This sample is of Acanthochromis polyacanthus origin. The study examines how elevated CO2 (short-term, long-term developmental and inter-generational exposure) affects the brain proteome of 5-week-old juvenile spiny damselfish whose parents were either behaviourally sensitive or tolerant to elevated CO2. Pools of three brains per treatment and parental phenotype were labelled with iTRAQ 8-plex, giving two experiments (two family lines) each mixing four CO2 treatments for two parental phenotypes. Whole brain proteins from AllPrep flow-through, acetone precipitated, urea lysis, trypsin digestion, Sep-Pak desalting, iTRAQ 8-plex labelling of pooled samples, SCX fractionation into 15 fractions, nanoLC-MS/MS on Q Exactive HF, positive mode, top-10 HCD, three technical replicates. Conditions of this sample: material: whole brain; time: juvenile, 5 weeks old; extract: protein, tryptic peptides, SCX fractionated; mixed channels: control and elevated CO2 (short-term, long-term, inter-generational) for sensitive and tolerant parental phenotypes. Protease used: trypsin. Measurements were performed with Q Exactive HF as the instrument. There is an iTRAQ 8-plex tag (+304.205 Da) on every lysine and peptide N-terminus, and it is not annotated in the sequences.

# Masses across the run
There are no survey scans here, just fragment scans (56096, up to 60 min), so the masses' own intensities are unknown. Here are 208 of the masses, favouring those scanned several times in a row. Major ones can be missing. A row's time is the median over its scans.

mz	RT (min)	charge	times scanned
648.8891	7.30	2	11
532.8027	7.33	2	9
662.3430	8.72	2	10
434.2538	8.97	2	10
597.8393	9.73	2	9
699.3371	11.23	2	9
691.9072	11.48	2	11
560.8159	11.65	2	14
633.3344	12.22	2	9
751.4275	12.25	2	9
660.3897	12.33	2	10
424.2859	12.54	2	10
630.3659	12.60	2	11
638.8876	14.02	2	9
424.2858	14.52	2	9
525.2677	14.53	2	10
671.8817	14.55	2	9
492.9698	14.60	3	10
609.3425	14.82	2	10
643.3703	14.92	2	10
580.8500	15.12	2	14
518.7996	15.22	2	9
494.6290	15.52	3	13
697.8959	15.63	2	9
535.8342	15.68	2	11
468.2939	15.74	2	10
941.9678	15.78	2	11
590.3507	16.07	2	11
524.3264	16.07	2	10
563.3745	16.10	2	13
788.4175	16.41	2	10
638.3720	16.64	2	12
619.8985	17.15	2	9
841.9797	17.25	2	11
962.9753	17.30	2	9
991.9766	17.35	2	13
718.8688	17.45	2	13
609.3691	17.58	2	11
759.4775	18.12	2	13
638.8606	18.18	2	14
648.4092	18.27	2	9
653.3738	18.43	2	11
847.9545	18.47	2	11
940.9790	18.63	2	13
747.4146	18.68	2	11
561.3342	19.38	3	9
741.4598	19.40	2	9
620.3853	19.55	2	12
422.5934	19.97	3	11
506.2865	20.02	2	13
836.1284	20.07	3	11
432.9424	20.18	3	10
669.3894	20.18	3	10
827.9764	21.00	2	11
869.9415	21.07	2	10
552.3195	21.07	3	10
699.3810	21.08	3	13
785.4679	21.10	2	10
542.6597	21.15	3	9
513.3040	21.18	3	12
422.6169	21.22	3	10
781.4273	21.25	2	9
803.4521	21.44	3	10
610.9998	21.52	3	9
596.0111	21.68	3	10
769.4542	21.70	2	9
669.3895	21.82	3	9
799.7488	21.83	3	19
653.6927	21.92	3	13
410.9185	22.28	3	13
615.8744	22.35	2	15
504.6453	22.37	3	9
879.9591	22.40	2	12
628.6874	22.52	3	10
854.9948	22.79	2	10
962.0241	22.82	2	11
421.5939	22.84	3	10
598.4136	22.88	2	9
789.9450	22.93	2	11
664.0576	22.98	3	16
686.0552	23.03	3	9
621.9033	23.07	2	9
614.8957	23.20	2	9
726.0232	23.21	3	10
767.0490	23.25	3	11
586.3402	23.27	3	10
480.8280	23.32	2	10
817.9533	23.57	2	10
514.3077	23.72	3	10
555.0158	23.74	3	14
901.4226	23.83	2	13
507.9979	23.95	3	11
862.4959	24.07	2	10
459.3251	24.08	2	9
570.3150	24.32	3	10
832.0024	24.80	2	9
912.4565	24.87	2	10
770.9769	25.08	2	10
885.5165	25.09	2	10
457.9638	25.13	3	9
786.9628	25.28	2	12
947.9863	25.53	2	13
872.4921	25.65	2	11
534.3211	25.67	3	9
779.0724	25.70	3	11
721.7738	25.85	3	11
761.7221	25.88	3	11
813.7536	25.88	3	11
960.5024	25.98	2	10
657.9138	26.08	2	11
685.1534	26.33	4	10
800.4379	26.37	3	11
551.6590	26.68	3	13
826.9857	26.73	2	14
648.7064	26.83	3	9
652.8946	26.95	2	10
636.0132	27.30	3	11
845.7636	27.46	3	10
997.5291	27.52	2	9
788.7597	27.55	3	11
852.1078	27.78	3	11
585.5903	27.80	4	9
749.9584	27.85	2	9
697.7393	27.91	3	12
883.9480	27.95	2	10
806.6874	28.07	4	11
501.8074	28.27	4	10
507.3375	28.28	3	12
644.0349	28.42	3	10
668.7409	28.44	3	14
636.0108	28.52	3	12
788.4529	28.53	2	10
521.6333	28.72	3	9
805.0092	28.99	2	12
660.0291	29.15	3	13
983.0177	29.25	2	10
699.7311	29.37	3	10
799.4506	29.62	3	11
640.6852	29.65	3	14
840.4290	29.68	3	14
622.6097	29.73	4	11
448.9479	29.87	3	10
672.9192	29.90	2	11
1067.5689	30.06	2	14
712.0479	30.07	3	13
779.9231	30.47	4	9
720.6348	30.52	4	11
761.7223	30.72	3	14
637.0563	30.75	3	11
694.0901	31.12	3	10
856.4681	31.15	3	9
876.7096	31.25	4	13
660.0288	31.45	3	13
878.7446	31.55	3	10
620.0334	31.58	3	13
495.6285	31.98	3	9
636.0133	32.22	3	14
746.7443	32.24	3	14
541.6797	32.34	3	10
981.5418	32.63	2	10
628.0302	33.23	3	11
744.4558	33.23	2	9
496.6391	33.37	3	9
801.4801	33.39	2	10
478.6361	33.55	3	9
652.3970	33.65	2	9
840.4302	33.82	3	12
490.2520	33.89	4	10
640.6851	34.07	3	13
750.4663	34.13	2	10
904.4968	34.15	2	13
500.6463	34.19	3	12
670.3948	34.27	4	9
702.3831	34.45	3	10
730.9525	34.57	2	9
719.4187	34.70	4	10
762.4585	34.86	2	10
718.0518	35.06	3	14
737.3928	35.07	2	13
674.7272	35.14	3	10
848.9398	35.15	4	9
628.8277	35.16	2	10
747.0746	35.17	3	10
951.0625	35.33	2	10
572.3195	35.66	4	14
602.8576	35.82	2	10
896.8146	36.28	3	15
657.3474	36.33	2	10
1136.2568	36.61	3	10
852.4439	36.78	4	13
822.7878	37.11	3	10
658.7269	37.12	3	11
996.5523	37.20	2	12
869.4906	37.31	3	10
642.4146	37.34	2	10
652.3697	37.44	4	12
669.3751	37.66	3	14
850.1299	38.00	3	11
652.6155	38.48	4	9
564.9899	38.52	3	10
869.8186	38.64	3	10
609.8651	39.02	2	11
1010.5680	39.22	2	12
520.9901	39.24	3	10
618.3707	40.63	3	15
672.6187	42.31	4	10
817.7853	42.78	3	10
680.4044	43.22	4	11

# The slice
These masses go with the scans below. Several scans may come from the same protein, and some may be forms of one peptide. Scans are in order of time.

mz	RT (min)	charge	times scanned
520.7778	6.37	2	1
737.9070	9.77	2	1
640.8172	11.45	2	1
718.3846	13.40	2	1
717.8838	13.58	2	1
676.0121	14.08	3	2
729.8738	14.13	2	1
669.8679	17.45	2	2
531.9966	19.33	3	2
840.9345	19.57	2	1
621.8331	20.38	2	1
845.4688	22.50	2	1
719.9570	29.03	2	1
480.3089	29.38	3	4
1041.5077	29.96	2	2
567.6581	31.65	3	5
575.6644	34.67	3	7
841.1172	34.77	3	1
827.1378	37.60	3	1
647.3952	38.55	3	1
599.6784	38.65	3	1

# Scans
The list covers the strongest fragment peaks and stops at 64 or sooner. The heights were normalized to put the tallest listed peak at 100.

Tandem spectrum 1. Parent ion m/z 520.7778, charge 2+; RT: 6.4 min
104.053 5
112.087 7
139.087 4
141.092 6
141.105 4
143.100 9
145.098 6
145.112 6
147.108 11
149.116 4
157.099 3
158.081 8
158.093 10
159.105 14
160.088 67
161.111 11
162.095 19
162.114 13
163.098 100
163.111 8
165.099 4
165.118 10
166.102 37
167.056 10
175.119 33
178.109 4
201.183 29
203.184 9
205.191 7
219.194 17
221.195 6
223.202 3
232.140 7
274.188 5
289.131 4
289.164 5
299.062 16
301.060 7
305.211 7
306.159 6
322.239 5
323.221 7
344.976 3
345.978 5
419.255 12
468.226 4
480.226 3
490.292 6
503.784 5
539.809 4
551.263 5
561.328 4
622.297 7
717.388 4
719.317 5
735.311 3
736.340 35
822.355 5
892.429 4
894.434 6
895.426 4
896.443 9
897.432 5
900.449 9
Top hit: NAASSMR 0.90
Annotation:
ion	m/z
y1	175.119
y2	306.159
y4	480.226
y5	551.263
y6	622.297
b1	419.255
b2	490.292
b3	561.328
y1-NH3	158.093
y2-NH3	289.131
b5-H2O	717.388
imm(M)	104.053
imm(R-NH3)	112.087
tag ion	305.211

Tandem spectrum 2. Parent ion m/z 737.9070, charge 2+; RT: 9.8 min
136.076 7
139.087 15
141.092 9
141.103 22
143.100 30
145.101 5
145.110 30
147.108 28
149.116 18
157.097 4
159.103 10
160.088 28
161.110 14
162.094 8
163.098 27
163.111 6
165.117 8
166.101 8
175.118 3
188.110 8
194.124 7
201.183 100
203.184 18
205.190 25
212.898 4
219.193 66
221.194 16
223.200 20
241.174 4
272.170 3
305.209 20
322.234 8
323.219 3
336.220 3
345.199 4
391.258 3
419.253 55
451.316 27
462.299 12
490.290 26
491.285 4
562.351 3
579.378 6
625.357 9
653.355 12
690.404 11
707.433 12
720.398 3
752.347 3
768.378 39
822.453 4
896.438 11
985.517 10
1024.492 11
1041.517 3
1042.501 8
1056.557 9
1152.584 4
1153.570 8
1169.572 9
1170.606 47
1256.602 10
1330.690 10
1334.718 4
Top hit: NAYDQQK 0.99
Annotation:
ion	m/z
y1	451.316
y2	579.378
y3	707.433
y4	822.453
y5	985.517
y6	1056.557
b1	419.253
b2	490.290
b3	653.355
b4	768.378
b5	896.438
b6	1024.492
y2-NH3	562.351
y3-NH3	690.404
a1	391.258
a2	462.299
a3	625.357
imm(Y)	136.076
tag ion	305.209

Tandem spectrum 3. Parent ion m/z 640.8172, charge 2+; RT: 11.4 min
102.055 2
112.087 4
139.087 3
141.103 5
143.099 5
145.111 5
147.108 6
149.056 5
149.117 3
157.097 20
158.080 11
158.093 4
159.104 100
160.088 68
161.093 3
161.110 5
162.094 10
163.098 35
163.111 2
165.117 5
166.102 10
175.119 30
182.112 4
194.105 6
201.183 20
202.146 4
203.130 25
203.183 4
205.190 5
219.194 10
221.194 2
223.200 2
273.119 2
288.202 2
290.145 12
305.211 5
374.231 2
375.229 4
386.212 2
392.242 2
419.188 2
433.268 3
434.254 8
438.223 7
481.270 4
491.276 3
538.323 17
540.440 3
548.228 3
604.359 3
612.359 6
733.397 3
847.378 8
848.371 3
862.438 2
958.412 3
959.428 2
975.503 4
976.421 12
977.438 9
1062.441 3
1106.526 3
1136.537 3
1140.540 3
Top hit: EGLEEEDR 0.90
Annotation:
ion	m/z
y1	175.119
y2	290.145
y3	419.188
y4	548.228
y7	847.378
b1	434.254
b2	491.276
b3	604.359
b4	733.397
b5	862.438
y1-NH3	158.093
y2-NH3	273.119
imm(E)	102.055
imm(R-NH3)	112.087
tag ion	305.211

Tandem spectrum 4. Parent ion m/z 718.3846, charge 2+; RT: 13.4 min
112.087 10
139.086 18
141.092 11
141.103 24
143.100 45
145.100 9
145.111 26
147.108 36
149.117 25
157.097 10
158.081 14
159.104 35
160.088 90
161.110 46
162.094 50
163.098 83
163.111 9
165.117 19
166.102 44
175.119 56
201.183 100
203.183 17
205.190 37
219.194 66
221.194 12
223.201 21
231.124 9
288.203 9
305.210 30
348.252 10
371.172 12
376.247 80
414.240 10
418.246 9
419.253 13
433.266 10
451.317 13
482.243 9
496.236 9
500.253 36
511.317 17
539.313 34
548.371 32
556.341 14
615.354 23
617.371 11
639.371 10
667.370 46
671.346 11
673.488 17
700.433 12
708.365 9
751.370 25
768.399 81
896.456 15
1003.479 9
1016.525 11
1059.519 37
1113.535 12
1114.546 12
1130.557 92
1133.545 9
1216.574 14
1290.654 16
Top hit: AYQPPTGPSGR isolated at M+1 0.99
Annotation:
ion	m/z
y1	175.119
y7	671.346
y8	768.399
y9	896.456
y10	1059.519
b1	376.247
b2	539.313
b3	667.370
y8-NH3	751.370
a1	348.252
a2	511.317
a3	639.371
imm(R-NH3)	112.087
tag ion	305.210

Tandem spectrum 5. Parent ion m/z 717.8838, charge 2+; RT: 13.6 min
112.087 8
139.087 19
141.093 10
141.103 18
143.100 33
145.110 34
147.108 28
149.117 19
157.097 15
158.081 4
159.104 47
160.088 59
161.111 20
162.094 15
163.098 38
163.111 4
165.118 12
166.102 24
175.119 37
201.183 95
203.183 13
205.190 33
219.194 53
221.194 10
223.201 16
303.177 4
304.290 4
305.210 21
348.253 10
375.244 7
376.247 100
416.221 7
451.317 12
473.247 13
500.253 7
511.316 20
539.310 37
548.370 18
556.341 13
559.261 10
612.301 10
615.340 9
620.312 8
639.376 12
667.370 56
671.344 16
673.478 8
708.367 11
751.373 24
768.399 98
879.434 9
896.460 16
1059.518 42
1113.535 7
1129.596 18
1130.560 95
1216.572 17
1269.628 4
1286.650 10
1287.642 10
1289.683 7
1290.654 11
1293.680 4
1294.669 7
Top hit: AYQPPTGPSGR 0.99
Annotation:
ion	m/z
y1	175.119
y4	416.221
y5	473.247
y7	671.344
y8	768.399
y9	896.460
y10	1059.518
b1	376.247
b2	539.310
b3	667.370
y8-NH3	751.373
y9-NH3	879.434
a1	348.253
a2	511.316
a3	639.376
imm(R-NH3)	112.087
tag ion	305.210

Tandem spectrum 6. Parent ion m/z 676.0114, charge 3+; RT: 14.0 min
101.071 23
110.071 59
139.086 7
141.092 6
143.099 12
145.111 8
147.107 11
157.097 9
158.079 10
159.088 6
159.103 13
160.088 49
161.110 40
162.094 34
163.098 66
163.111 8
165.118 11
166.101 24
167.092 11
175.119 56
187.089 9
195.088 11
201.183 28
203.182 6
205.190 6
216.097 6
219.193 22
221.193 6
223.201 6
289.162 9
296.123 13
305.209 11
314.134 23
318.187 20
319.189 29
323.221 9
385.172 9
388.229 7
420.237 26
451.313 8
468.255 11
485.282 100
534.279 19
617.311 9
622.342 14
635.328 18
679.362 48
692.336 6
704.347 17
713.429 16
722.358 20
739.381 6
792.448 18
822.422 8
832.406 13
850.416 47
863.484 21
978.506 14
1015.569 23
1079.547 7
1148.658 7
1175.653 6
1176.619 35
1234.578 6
Top hit: DNTSQPTDALGHPVGGR 0.99
Annotation:
ion	m/z
y1	175.119
y3	289.162
y4	388.229
y5	485.282
y6	622.342
y7	679.362
y8	792.448
y9	863.484
y10	978.506
y11	1079.547
y12	1176.619
b1	420.237
b2	534.279
b3	635.328
b4	722.358
b5	850.416
b9	1234.578
y5-NH3	468.255
b3-H2O	617.311
b4-H2O	704.347
b5-H2O	832.406
a5	822.422
internal-VG	157.097
internal-GH-CO	167.092
internal-GH	195.088
internal-NT	216.097
internal-PTD-H2O	296.123
internal-PTD	314.134
internal-PTDA	385.172
imm(Q)	101.071
imm(H)	110.071
tag ion	305.209

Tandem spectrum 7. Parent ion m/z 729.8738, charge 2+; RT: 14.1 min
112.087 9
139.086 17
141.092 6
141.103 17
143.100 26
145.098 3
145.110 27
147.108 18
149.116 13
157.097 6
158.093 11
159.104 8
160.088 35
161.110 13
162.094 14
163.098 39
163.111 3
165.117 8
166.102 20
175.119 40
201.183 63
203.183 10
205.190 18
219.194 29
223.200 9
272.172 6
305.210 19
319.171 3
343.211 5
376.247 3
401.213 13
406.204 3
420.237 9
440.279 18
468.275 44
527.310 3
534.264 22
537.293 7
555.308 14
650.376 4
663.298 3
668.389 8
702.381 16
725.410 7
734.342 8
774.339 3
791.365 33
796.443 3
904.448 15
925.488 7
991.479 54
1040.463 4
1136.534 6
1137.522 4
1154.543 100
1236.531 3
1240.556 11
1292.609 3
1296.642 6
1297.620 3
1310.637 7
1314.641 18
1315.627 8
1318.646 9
Top hit: YSLGAEQSSGR 0.99
Annotation:
ion	m/z
y1	175.119
y3	319.171
y4	406.204
y5	534.264
y6	663.298
y7	734.342
y8	791.365
y9	904.448
y10	991.479
b1	468.275
b2	555.308
b3	668.389
b4	725.410
b5	796.443
b6	925.488
y1-NH3	158.093
y8-NH3	774.339
b2-H2O	537.293
b3-H2O	650.376
a1	440.279
a2	527.310
imm(R-NH3)	112.087
tag ion	305.210

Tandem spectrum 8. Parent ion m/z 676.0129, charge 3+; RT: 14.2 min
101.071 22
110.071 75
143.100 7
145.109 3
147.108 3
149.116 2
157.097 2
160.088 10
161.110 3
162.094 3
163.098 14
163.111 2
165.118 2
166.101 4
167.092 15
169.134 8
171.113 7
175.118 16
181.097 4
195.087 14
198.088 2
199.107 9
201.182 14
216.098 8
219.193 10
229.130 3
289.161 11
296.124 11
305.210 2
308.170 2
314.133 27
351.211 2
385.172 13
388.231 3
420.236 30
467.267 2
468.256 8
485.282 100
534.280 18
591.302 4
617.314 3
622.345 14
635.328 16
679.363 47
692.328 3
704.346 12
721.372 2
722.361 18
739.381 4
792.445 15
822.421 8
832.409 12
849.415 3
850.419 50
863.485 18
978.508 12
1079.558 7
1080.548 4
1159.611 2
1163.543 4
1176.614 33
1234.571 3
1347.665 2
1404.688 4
Same precursor as scan 6 and at about the same time. Recurring here: scan 6's y5, y6, y7, y8, y9, y10, y11 and y12.
Top hit: DNTSQPTDALGHPVGGR 0.99
Annotation:
ion	m/z
y1	175.118
y3	289.161
y4	388.231
y5	485.282
y6	622.345
y7	679.363
y8	792.445
y9	863.485
y10	978.508
y11	1079.558
y12	1176.614
b1	420.236
b2	534.280
b3	635.328
b4	722.361
b5	850.419
b8	1163.543
b9	1234.571
b10	1347.665
b11	1404.688
y5-NH3	468.256
b3-H2O	617.314
b4-H2O	704.346
b5-H2O	832.409
a5	822.421
internal-VG	157.097
internal-GH-CO	167.092
internal-LG	171.113
internal-PT-H2O	181.097
internal-GH	195.087
internal-NT-H2O	198.088
internal-PT	199.107
internal-NT	216.098
internal-PTD-H2O	296.124
internal-LGH	308.170
internal-PTD	314.133
internal-PTDA	385.172
imm(Q)	101.071
imm(H)	110.071
tag ion	305.210

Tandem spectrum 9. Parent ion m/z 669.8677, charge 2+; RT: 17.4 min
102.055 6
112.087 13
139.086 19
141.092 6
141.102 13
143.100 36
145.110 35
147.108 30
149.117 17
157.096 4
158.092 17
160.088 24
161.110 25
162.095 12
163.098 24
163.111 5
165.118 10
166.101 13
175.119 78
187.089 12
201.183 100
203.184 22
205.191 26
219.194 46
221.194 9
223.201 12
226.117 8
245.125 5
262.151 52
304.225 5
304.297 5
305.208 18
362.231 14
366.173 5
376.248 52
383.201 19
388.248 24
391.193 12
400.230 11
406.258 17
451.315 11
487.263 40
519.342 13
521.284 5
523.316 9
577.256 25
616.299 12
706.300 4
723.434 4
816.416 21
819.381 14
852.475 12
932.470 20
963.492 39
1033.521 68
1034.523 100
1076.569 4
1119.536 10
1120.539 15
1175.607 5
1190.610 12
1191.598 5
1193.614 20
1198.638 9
Top hit: AFTVESPQR 0.99
Annotation:
ion	m/z
y1	175.119
y3	400.230
y4	487.263
y5	616.299
y7	816.416
y8	963.492
b1	376.248
b2	523.316
b4	723.434
b5	852.475
y1-NH3	158.092
y3-NH3	383.201
imm(E)	102.055
imm(R-NH3)	112.087

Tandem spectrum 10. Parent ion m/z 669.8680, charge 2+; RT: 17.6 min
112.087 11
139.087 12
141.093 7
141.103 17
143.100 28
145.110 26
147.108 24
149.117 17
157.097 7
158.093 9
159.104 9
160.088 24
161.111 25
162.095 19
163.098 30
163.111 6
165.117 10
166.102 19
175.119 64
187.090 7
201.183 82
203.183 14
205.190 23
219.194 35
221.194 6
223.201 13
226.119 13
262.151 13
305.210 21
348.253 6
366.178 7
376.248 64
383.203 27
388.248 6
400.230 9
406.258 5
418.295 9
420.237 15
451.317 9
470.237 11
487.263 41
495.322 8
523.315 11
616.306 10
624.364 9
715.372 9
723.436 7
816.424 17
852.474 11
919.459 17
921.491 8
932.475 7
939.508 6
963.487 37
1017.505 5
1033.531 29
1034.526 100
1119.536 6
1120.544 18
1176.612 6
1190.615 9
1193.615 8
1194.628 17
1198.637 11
The same precursor as scan 9 and at about the same time. Recurring here: scan 9's b4, b5, y1, y3, y4, y5, y7 and y8.
Top hit: AFTVESPQR 0.99
Annotation:
ion	m/z
y1	175.119
y3	400.230
y4	487.263
y5	616.306
y6	715.372
y7	816.424
y8	963.487
b1	376.248
b2	523.315
b3	624.364
b4	723.436
b5	852.474
b6	939.508
y1-NH3	158.093
y3-NH3	383.203
y4-NH3	470.237
b6-H2O	921.491
a1	348.253
a2	495.322
imm(R-NH3)	112.087
tag ion	305.210

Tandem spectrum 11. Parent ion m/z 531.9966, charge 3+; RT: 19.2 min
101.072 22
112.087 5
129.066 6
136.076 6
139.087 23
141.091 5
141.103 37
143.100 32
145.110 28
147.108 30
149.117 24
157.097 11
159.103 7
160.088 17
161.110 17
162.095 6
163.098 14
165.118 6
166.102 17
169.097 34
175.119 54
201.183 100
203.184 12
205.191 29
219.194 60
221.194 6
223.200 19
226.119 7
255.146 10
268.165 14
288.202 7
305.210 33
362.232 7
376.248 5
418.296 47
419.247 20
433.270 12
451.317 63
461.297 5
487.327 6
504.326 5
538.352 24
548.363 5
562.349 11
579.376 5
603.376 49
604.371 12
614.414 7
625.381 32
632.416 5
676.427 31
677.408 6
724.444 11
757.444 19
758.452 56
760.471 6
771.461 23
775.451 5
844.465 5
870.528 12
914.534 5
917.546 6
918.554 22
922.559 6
Top hit: NLAPAVVSSK 0.90
Annotation:
ion	m/z
y1	451.317
y2	538.352
y3	625.381
y4	724.444
b3	603.376
b5	771.461
b6	870.528
tag ion	305.210

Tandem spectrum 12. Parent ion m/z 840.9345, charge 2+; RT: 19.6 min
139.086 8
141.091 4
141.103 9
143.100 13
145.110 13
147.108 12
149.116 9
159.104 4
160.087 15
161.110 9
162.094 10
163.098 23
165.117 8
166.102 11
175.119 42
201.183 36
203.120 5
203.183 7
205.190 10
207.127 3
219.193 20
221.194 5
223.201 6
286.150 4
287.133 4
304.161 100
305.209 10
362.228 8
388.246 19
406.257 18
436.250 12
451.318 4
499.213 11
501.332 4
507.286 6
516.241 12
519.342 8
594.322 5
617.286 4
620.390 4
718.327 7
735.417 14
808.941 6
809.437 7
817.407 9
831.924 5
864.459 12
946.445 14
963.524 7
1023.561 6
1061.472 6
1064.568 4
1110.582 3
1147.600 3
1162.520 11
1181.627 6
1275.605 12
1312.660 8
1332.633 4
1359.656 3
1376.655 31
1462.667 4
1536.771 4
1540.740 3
Top hit: TLTDEVTTPDER 0.99
Annotation:
ion	m/z
y1	175.119
y2	304.161
y4	516.241
y5	617.286
y7	817.407
y8	946.445
y9	1061.472
y10	1162.520
y11	1275.605
b1	406.257
b2	519.342
b3	620.390
b4	735.417
b5	864.459
b6	963.524
b7	1064.568
y2-H2O	286.150
y2-NH3	287.133
y4-NH3	499.213
b2-H2O	501.332
parent-H2O 2+	831.924
tag ion	305.209

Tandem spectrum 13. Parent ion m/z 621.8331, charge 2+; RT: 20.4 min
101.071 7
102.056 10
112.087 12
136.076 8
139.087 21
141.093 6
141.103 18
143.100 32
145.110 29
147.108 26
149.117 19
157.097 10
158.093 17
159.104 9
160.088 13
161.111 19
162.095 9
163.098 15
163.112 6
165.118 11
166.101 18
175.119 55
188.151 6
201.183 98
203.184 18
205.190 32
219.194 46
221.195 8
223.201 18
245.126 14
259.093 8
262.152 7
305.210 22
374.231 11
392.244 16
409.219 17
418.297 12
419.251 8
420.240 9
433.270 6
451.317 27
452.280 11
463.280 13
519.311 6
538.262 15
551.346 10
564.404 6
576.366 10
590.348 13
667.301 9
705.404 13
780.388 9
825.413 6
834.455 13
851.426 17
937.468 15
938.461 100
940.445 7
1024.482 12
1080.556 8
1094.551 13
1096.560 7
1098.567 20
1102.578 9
Top hit: SALEEFSR 0.99
Annotation:
ion	m/z
y1	175.119
y2	262.152
y3	409.219
y4	538.262
y5	667.301
y6	780.388
y7	851.426
b1	392.244
b2	463.280
b3	576.366
b4	705.404
b5	834.455
y1-NH3	158.093
y2-NH3	245.126
imm(E)	102.056
imm(R-NH3)	112.087

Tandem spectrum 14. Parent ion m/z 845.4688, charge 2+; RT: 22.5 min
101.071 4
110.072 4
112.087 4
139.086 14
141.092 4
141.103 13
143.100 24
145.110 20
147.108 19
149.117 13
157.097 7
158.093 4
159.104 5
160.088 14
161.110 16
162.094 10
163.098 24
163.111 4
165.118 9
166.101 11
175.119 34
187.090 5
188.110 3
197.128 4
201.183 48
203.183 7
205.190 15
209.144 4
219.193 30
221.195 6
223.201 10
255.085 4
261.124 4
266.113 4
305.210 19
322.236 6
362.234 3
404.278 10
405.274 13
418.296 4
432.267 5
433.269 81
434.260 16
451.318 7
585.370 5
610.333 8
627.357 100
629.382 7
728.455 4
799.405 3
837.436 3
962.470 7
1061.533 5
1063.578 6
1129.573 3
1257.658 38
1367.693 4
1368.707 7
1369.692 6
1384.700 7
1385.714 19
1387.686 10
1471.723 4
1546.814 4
Top hit: QPVVYGDPLQNR 0.90
Annotation:
ion	m/z
y1	175.119
y5	627.357
y7	799.405
y8	962.470
y9	1061.533
y11	1257.658
b1	433.269
b3	629.382
b4	728.455
b7	1063.578
y1-NH3	158.093
y5-NH3	610.333
a1	405.274
imm(Q)	101.071
imm(R-NH3)	112.087
tag ion	305.210

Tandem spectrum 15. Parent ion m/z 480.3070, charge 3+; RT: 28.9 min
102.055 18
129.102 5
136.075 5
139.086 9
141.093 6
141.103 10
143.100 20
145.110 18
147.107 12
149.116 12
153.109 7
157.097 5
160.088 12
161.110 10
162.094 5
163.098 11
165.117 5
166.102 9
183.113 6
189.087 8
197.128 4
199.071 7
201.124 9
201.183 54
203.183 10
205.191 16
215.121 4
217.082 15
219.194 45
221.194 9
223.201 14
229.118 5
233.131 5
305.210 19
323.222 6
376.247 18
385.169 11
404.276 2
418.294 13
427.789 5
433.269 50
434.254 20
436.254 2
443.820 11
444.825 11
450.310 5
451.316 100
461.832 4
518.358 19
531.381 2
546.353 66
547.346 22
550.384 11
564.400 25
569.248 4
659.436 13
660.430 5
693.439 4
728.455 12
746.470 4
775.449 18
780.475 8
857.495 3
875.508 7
Top hit: AGLLSELK 0.99
Annotation:
ion	m/z
y1	451.316
y2	564.400
y3	693.439
y4	780.475
b1	376.247
b2	433.269
b3	546.353
b4	659.436
b5	746.470
b6	875.508
b5-H2O	728.455
b6-H2O	857.495
a3	518.358
imm(E)	102.055
tag ion	305.210

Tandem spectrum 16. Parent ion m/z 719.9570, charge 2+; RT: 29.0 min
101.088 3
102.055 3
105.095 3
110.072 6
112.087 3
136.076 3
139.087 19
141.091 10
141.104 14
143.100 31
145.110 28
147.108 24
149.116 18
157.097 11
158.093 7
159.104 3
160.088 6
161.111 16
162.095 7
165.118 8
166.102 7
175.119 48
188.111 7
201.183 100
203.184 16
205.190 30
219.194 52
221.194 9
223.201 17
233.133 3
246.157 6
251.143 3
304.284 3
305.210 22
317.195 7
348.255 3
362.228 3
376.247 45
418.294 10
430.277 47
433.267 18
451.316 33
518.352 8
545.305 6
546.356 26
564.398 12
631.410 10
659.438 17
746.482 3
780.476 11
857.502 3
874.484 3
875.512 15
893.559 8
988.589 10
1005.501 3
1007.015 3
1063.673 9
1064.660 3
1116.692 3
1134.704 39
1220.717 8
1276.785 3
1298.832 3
Same neutral mass as scan 15, at another charge and at about the same time. Shared peaks include scan 15's b2, b3, b4, b5, b6, y1, y2 and y4.
Top hit: AGLLSELK 0.99
Annotation:
ion	m/z
y1	451.316
y2	564.398
y4	780.476
y5	893.559
y7	1063.673
b1	376.247
b2	433.267
b3	546.356
b4	659.438
b5	746.482
b6	875.512
b7	988.589
b6-H2O	857.502
a1	348.255
a3	518.352
imm(E)	102.055
tag ion	305.210

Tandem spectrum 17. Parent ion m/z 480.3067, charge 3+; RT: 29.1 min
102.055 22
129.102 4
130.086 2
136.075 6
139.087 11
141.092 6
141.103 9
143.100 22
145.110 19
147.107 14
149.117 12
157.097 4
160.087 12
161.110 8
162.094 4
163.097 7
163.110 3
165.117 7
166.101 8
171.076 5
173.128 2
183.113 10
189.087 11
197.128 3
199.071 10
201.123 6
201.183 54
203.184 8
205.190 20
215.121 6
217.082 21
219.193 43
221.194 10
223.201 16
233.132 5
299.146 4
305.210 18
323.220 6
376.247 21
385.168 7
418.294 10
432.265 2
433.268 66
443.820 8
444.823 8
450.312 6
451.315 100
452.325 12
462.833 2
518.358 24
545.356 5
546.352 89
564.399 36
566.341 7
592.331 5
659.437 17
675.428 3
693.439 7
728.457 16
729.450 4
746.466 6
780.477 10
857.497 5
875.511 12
Same precursor as scan 15 and at about the same time. Recurring here: that scan's b3, b4, b5, b6, y1, y2, y3 and y4.
Top hit: AGLLSELK 0.99
Annotation:
ion	m/z
y1	451.315
y2	564.399
y3	693.439
y4	780.477
b1	376.247
b2	433.268
b3	546.352
b4	659.437
b5	746.466
b6	875.511
y3-H2O	675.428
b5-H2O	728.457
b6-H2O	857.497
a3	518.358
internal-LS-CO	173.128
internal-LS-H2O	183.113
internal-SE-CO	189.087
internal-SE-H2O	199.071
internal-LS	201.123
internal-SE	217.082
imm(E)	102.055
tag ion	305.210

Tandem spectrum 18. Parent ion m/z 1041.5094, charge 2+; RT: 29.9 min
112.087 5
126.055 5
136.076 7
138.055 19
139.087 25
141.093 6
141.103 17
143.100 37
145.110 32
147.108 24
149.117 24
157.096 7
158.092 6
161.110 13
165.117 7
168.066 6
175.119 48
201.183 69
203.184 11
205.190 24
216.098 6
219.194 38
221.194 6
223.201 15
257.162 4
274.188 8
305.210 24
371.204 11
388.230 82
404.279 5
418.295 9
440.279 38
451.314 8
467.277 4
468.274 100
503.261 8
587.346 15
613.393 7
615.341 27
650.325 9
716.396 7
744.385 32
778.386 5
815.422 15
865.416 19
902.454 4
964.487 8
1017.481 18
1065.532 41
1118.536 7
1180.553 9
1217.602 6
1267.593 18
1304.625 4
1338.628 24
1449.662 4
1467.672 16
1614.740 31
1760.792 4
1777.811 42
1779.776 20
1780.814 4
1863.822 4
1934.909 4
Top hit: YFEASDTVSQFDNVR 0.99
Annotation:
ion	m/z
y1	175.119
y2	274.188
y3	388.230
y4	503.261
y5	650.325
y6	778.386
y7	865.416
y8	964.487
y9	1065.532
y10	1180.553
y11	1267.593
y12	1338.628
y13	1467.672
y14	1614.740
b1	468.274
b2	615.341
b3	744.385
b4	815.422
b5	902.454
b6	1017.481
b7	1118.536
b8	1217.602
b9	1304.625
y1-NH3	158.092
y2-NH3	257.162
y3-NH3	371.204
y13-H2O	1449.662
a1	440.279
a2	587.346
a3	716.396
internal-SQ	216.098
imm(R-NH3)	112.087
imm(Y)	136.076

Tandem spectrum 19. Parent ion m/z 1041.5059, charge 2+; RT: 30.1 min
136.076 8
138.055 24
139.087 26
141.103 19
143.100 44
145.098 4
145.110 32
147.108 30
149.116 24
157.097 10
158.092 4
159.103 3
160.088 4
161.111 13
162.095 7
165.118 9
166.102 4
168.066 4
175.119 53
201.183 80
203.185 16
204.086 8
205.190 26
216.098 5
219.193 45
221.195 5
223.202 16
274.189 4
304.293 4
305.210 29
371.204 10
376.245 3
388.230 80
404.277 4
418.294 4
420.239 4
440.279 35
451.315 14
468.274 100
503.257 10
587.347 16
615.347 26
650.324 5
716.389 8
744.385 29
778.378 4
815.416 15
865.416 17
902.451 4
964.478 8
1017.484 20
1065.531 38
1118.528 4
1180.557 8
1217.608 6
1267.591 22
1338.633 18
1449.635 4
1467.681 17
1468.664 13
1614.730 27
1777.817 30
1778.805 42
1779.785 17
The same precursor as scan 18 and at about the same time. Shared peaks include that scan's y7, y8, y9, y10, y11, y12, y13 and y14.
Top hit: YFEASDTVSQFDNVR 0.99
Annotation:
ion	m/z
y1	175.119
y2	274.189
y3	388.230
y4	503.257
y5	650.324
y6	778.378
y7	865.416
y8	964.478
y9	1065.531
y10	1180.557
y11	1267.591
y12	1338.633
y13	1467.681
y14	1614.730
b1	468.274
b2	615.347
b3	744.385
b4	815.416
b5	902.451
b6	1017.484
b7	1118.528
b8	1217.608
y1-NH3	158.092
y3-NH3	371.204
a1	440.279
a2	587.347
a3	716.389
internal-SQ	216.098
imm(Y)	136.076
tag ion	305.210

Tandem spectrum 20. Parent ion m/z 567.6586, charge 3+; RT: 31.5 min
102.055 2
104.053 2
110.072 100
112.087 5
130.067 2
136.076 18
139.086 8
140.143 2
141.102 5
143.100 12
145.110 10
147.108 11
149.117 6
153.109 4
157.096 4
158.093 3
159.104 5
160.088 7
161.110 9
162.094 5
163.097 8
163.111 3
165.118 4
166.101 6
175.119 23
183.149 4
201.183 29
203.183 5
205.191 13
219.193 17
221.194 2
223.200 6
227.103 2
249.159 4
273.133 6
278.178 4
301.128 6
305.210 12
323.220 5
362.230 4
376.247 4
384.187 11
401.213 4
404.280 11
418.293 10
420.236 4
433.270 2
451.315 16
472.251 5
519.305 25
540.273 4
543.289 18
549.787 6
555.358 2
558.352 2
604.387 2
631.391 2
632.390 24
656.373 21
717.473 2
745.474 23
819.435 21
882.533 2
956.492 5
Top hit: VDLLHYIAAPER 0.99
Annotation:
ion	m/z
y1	175.119
y3	401.213
y4	472.251
y5	543.289
y6	656.373
y7	819.435
y8	956.492
b1	404.280
b2	519.305
b3	632.390
b4	745.474
b5	882.533
y1-NH3	158.093
y3-NH3	384.187
internal-PE	227.103
internal-HY-CO	273.133
internal-HY	301.128
imm(E)	102.055
imm(H)	110.072
imm(R-NH3)	112.087
imm(Y)	136.076
tag ion	305.210

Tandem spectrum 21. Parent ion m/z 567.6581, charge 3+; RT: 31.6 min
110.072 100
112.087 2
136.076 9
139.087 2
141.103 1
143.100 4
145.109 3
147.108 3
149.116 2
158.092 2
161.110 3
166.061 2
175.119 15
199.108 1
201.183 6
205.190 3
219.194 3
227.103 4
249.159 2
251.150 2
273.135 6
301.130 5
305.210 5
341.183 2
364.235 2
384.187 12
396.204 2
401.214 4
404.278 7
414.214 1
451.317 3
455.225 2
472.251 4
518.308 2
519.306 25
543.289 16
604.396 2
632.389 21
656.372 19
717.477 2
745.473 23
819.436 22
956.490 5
Same precursor as scan 20 and at about the same time. Shared peaks include that scan's b4, y1, y3, y4, y5, y6, y7 and y8.
Top hit: VDLLHYIAAPER 0.99
Annotation:
ion	m/z
y1	175.119
y3	401.214
y4	472.251
y5	543.289
y6	656.372
y7	819.436
y8	956.490
b1	404.278
b2	519.306
b3	632.389
b4	745.473
y1-NH3	158.092
y3-NH3	384.187
y4-NH3	455.225
a3	604.396
a4	717.477
internal-PE-CO	199.108
internal-PE	227.103
internal-LH	251.150
internal-HY-CO	273.135
internal-HY	301.130
internal-LLH	364.235
internal-LHY	414.214
imm(H)	110.072
imm(R-NH3)	112.087
imm(Y)	136.076
tag ion	305.210

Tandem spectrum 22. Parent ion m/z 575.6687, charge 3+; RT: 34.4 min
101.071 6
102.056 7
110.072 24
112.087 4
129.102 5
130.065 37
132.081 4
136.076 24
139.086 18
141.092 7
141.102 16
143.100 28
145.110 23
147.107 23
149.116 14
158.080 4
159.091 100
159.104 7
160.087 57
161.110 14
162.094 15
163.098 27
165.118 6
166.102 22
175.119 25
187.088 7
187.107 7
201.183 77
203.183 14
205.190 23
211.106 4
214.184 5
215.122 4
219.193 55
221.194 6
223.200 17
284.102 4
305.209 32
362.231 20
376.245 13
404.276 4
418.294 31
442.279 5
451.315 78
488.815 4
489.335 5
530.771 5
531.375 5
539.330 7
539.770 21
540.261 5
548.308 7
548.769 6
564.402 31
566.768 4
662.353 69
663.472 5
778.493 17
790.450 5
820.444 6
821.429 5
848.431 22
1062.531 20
Top hit: GWNWVDVIK 0.99
Annotation:
ion	m/z
y1	451.315
y2	564.402
y3	663.472
y4	778.493
b1	362.231
b2	548.308
b3	662.353
b4	848.431
b6	1062.531
imm(W)	159.091
tag ion	305.209

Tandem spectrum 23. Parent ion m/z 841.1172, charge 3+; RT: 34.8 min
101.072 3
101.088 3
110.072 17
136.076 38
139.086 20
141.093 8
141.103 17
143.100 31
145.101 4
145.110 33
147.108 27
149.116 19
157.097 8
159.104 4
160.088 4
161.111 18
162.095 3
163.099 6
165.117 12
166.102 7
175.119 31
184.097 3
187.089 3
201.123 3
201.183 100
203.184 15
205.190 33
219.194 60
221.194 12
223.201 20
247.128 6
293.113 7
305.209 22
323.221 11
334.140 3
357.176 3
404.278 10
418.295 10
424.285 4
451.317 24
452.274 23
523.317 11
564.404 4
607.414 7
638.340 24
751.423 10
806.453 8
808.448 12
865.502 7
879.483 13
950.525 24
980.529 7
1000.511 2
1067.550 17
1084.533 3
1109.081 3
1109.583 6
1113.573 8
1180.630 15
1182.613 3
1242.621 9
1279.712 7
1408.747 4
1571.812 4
Top hit: FADLGAAYEVLSDEEKR 0.99
Annotation:
ion	m/z
y1	175.119
y2	607.414
y4	865.502
y5	980.529
y6	1067.550
y7	1180.630
y8	1279.712
y9	1408.747
y10	1571.812
b1	452.274
b2	523.317
b3	638.340
b4	751.423
b5	808.448
b6	879.483
b7	950.525
b8	1113.573
b9	1242.621
a1	424.285
internal-ADLG	357.176
imm(Y)	136.076
tag ion	305.209

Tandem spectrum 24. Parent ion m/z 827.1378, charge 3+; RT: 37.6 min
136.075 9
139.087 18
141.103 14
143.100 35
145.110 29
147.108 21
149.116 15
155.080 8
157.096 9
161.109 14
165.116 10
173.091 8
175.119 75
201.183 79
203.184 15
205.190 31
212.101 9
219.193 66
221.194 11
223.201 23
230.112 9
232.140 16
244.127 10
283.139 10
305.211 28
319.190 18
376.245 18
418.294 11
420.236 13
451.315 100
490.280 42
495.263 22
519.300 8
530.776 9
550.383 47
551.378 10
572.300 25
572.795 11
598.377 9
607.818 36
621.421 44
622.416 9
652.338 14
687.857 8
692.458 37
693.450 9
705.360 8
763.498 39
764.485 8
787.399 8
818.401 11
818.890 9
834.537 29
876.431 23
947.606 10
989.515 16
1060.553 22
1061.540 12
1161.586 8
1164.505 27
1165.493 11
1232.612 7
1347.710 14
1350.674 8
Top hit: DVGEGNLATAAASALAAAAVK 0.99
Annotation:
ion	m/z
y1	451.315
y2	550.383
y3	621.421
y4	692.458
y5	763.498
y6	834.537
y7	947.606
b1	420.236
b2	519.300
b4	705.360
b6	876.431
b7	989.515
b8	1060.553
b9	1161.586
internal-AAS-H2O	212.101
internal-AAS	230.112
internal-ATA	244.127
tag ion	305.211

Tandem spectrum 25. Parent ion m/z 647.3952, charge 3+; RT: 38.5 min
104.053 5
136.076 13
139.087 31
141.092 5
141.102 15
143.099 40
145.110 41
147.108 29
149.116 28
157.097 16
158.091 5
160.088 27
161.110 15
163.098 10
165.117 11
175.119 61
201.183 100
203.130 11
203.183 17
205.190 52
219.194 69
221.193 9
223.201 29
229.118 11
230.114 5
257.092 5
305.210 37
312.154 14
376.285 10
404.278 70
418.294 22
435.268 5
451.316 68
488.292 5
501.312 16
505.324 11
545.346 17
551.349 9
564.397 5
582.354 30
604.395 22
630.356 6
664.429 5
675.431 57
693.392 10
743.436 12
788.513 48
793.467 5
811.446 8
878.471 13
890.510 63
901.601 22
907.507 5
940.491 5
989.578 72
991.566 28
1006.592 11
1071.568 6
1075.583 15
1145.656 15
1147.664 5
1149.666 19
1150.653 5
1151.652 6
Top hit: SLVALLVETQMK 0.98
Annotation:
ion	m/z
y1	451.316
y2	582.354
y5	940.491
b2	505.324
b3	604.395
b4	675.431
b5	788.513
b6	901.601
y3-NH3	693.392
imm(M)	104.053
tag ion	305.210
Probable co-eluting peptide: VFLENVIR/2 at m/z 647.39, with y1 175.119, y4 501.312, b2 551.349, y5 630.356, b3 664.429, y6 743.436, b4 793.467, y7 890.510, b5 907.507

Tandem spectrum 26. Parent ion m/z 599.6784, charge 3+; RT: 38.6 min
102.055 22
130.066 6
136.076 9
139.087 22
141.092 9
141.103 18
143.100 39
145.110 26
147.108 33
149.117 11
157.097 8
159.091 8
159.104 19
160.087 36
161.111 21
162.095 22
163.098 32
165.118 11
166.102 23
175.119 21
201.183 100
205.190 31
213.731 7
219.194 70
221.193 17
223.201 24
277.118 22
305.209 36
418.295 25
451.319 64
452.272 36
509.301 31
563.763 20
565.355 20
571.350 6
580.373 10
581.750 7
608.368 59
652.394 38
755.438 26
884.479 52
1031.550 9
Top hit: unknown
Seems to contain ions of: FGVFEFLSNK/3 at m/z 599.34, with y1 451.319, b2 509.301, b3 608.368, y3 652.394, b4 755.438, b5 884.479, b6 1031.550

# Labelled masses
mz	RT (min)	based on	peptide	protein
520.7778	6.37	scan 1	NAASSMR	SWI/SNF related BAF chromatin remodeling complex subunit C2 (A0A3Q1GRX6)
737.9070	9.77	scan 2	NAYDQQK	Bassoon (presynaptic cytomatrix protein) b (A0A3Q1F5G6)
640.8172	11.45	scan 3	EGLEEEDR	Bassoon (presynaptic cytomatrix protein) b (A0A3Q1F5G6)
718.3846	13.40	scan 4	AYQPPTGPSGR isolated at M+1	Bassoon (presynaptic cytomatrix protein) b (A0A3Q1F5G6)
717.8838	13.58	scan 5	AYQPPTGPSGR	Bassoon (presynaptic cytomatrix protein) b (A0A3Q1F5G6)
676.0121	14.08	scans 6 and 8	DNTSQPTDALGHPVGGR	Bassoon (presynaptic cytomatrix protein) b (A0A3Q1F5G6)
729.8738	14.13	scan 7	YSLGAEQSSGR	Bassoon (presynaptic cytomatrix protein) b (A0A3Q1F5G6)
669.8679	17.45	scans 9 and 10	AFTVESPQR	Bassoon (presynaptic cytomatrix protein) b (A0A3Q1F5G6)
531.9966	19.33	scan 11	NLAPAVVSSK	Bassoon (presynaptic cytomatrix protein) b (A0A3Q1F5G6)
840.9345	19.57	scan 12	TLTDEVTTPDER	SWI/SNF related BAF chromatin remodeling complex subunit C2 (A0A3Q1GRX6)
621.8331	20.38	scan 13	SALEEFSR	SWI/SNF related BAF chromatin remodeling complex subunit C2 (A0A3Q1GRX6)
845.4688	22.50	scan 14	QPVVYGDPLQNR	Bassoon (presynaptic cytomatrix protein) b (A0A3Q1F5G6)
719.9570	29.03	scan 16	AGLLSELK	Bassoon (presynaptic cytomatrix protein) b (A0A3Q1F5G6)
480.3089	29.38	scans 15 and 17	AGLLSELK	Bassoon (presynaptic cytomatrix protein) b (A0A3Q1F5G6)
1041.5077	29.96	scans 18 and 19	YFEASDTVSQFDNVR	SWI/SNF related BAF chromatin remodeling complex subunit C2 (A0A3Q1GRX6)
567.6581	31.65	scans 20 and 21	VDLLHYIAAPER	Bassoon (presynaptic cytomatrix protein) b (A0A3Q1F5G6)
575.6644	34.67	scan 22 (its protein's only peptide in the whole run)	GWNWVDVIK	RWD domain containing 4 (A0A3Q1FIU9) (rests on one peptide)
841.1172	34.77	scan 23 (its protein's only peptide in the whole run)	FADLGAAYEVLSDEEKR	DnaJ homolog subfamily B member 11 (A0A3Q1HCT5) (rests on one peptide)
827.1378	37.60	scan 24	DVGEGNLATAAASALAAAAVK	SWI/SNF related BAF chromatin remodeling complex subunit C2 (A0A3Q1GRX6)
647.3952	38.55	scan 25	SLVALLVETQMK	SWI/SNF related BAF chromatin remodeling complex subunit C2 (A0A3Q1GRX6)
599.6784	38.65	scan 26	unknown	-

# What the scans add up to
- Scans 1, 12, 13, 18, 19, 24 and 25: 6 peptides of SWI/SNF related BAF chromatin remodeling complex subunit C2 (A0A3Q1GRX6). These scans cover residues 14-28, 273-284, 620-626, 722-729, 854-874 and 888-899 of its 1047 residues.
- Scans 2, 3, 4, 5, 6, 7, 8, 9, 10, 11, 14, 15, 16, 17, 20 and 21: 10 peptides of Bassoon (presynaptic cytomatrix protein) b (A0A3Q1F5G6). These scans cover residues 1543-1553, 1595-1606, 1870-1880, 2641-2652, 2775-2783, 2886-2893, 3219-3235, 3307-3316, 3378-3384 and 3391-3398 of its 3927 residues.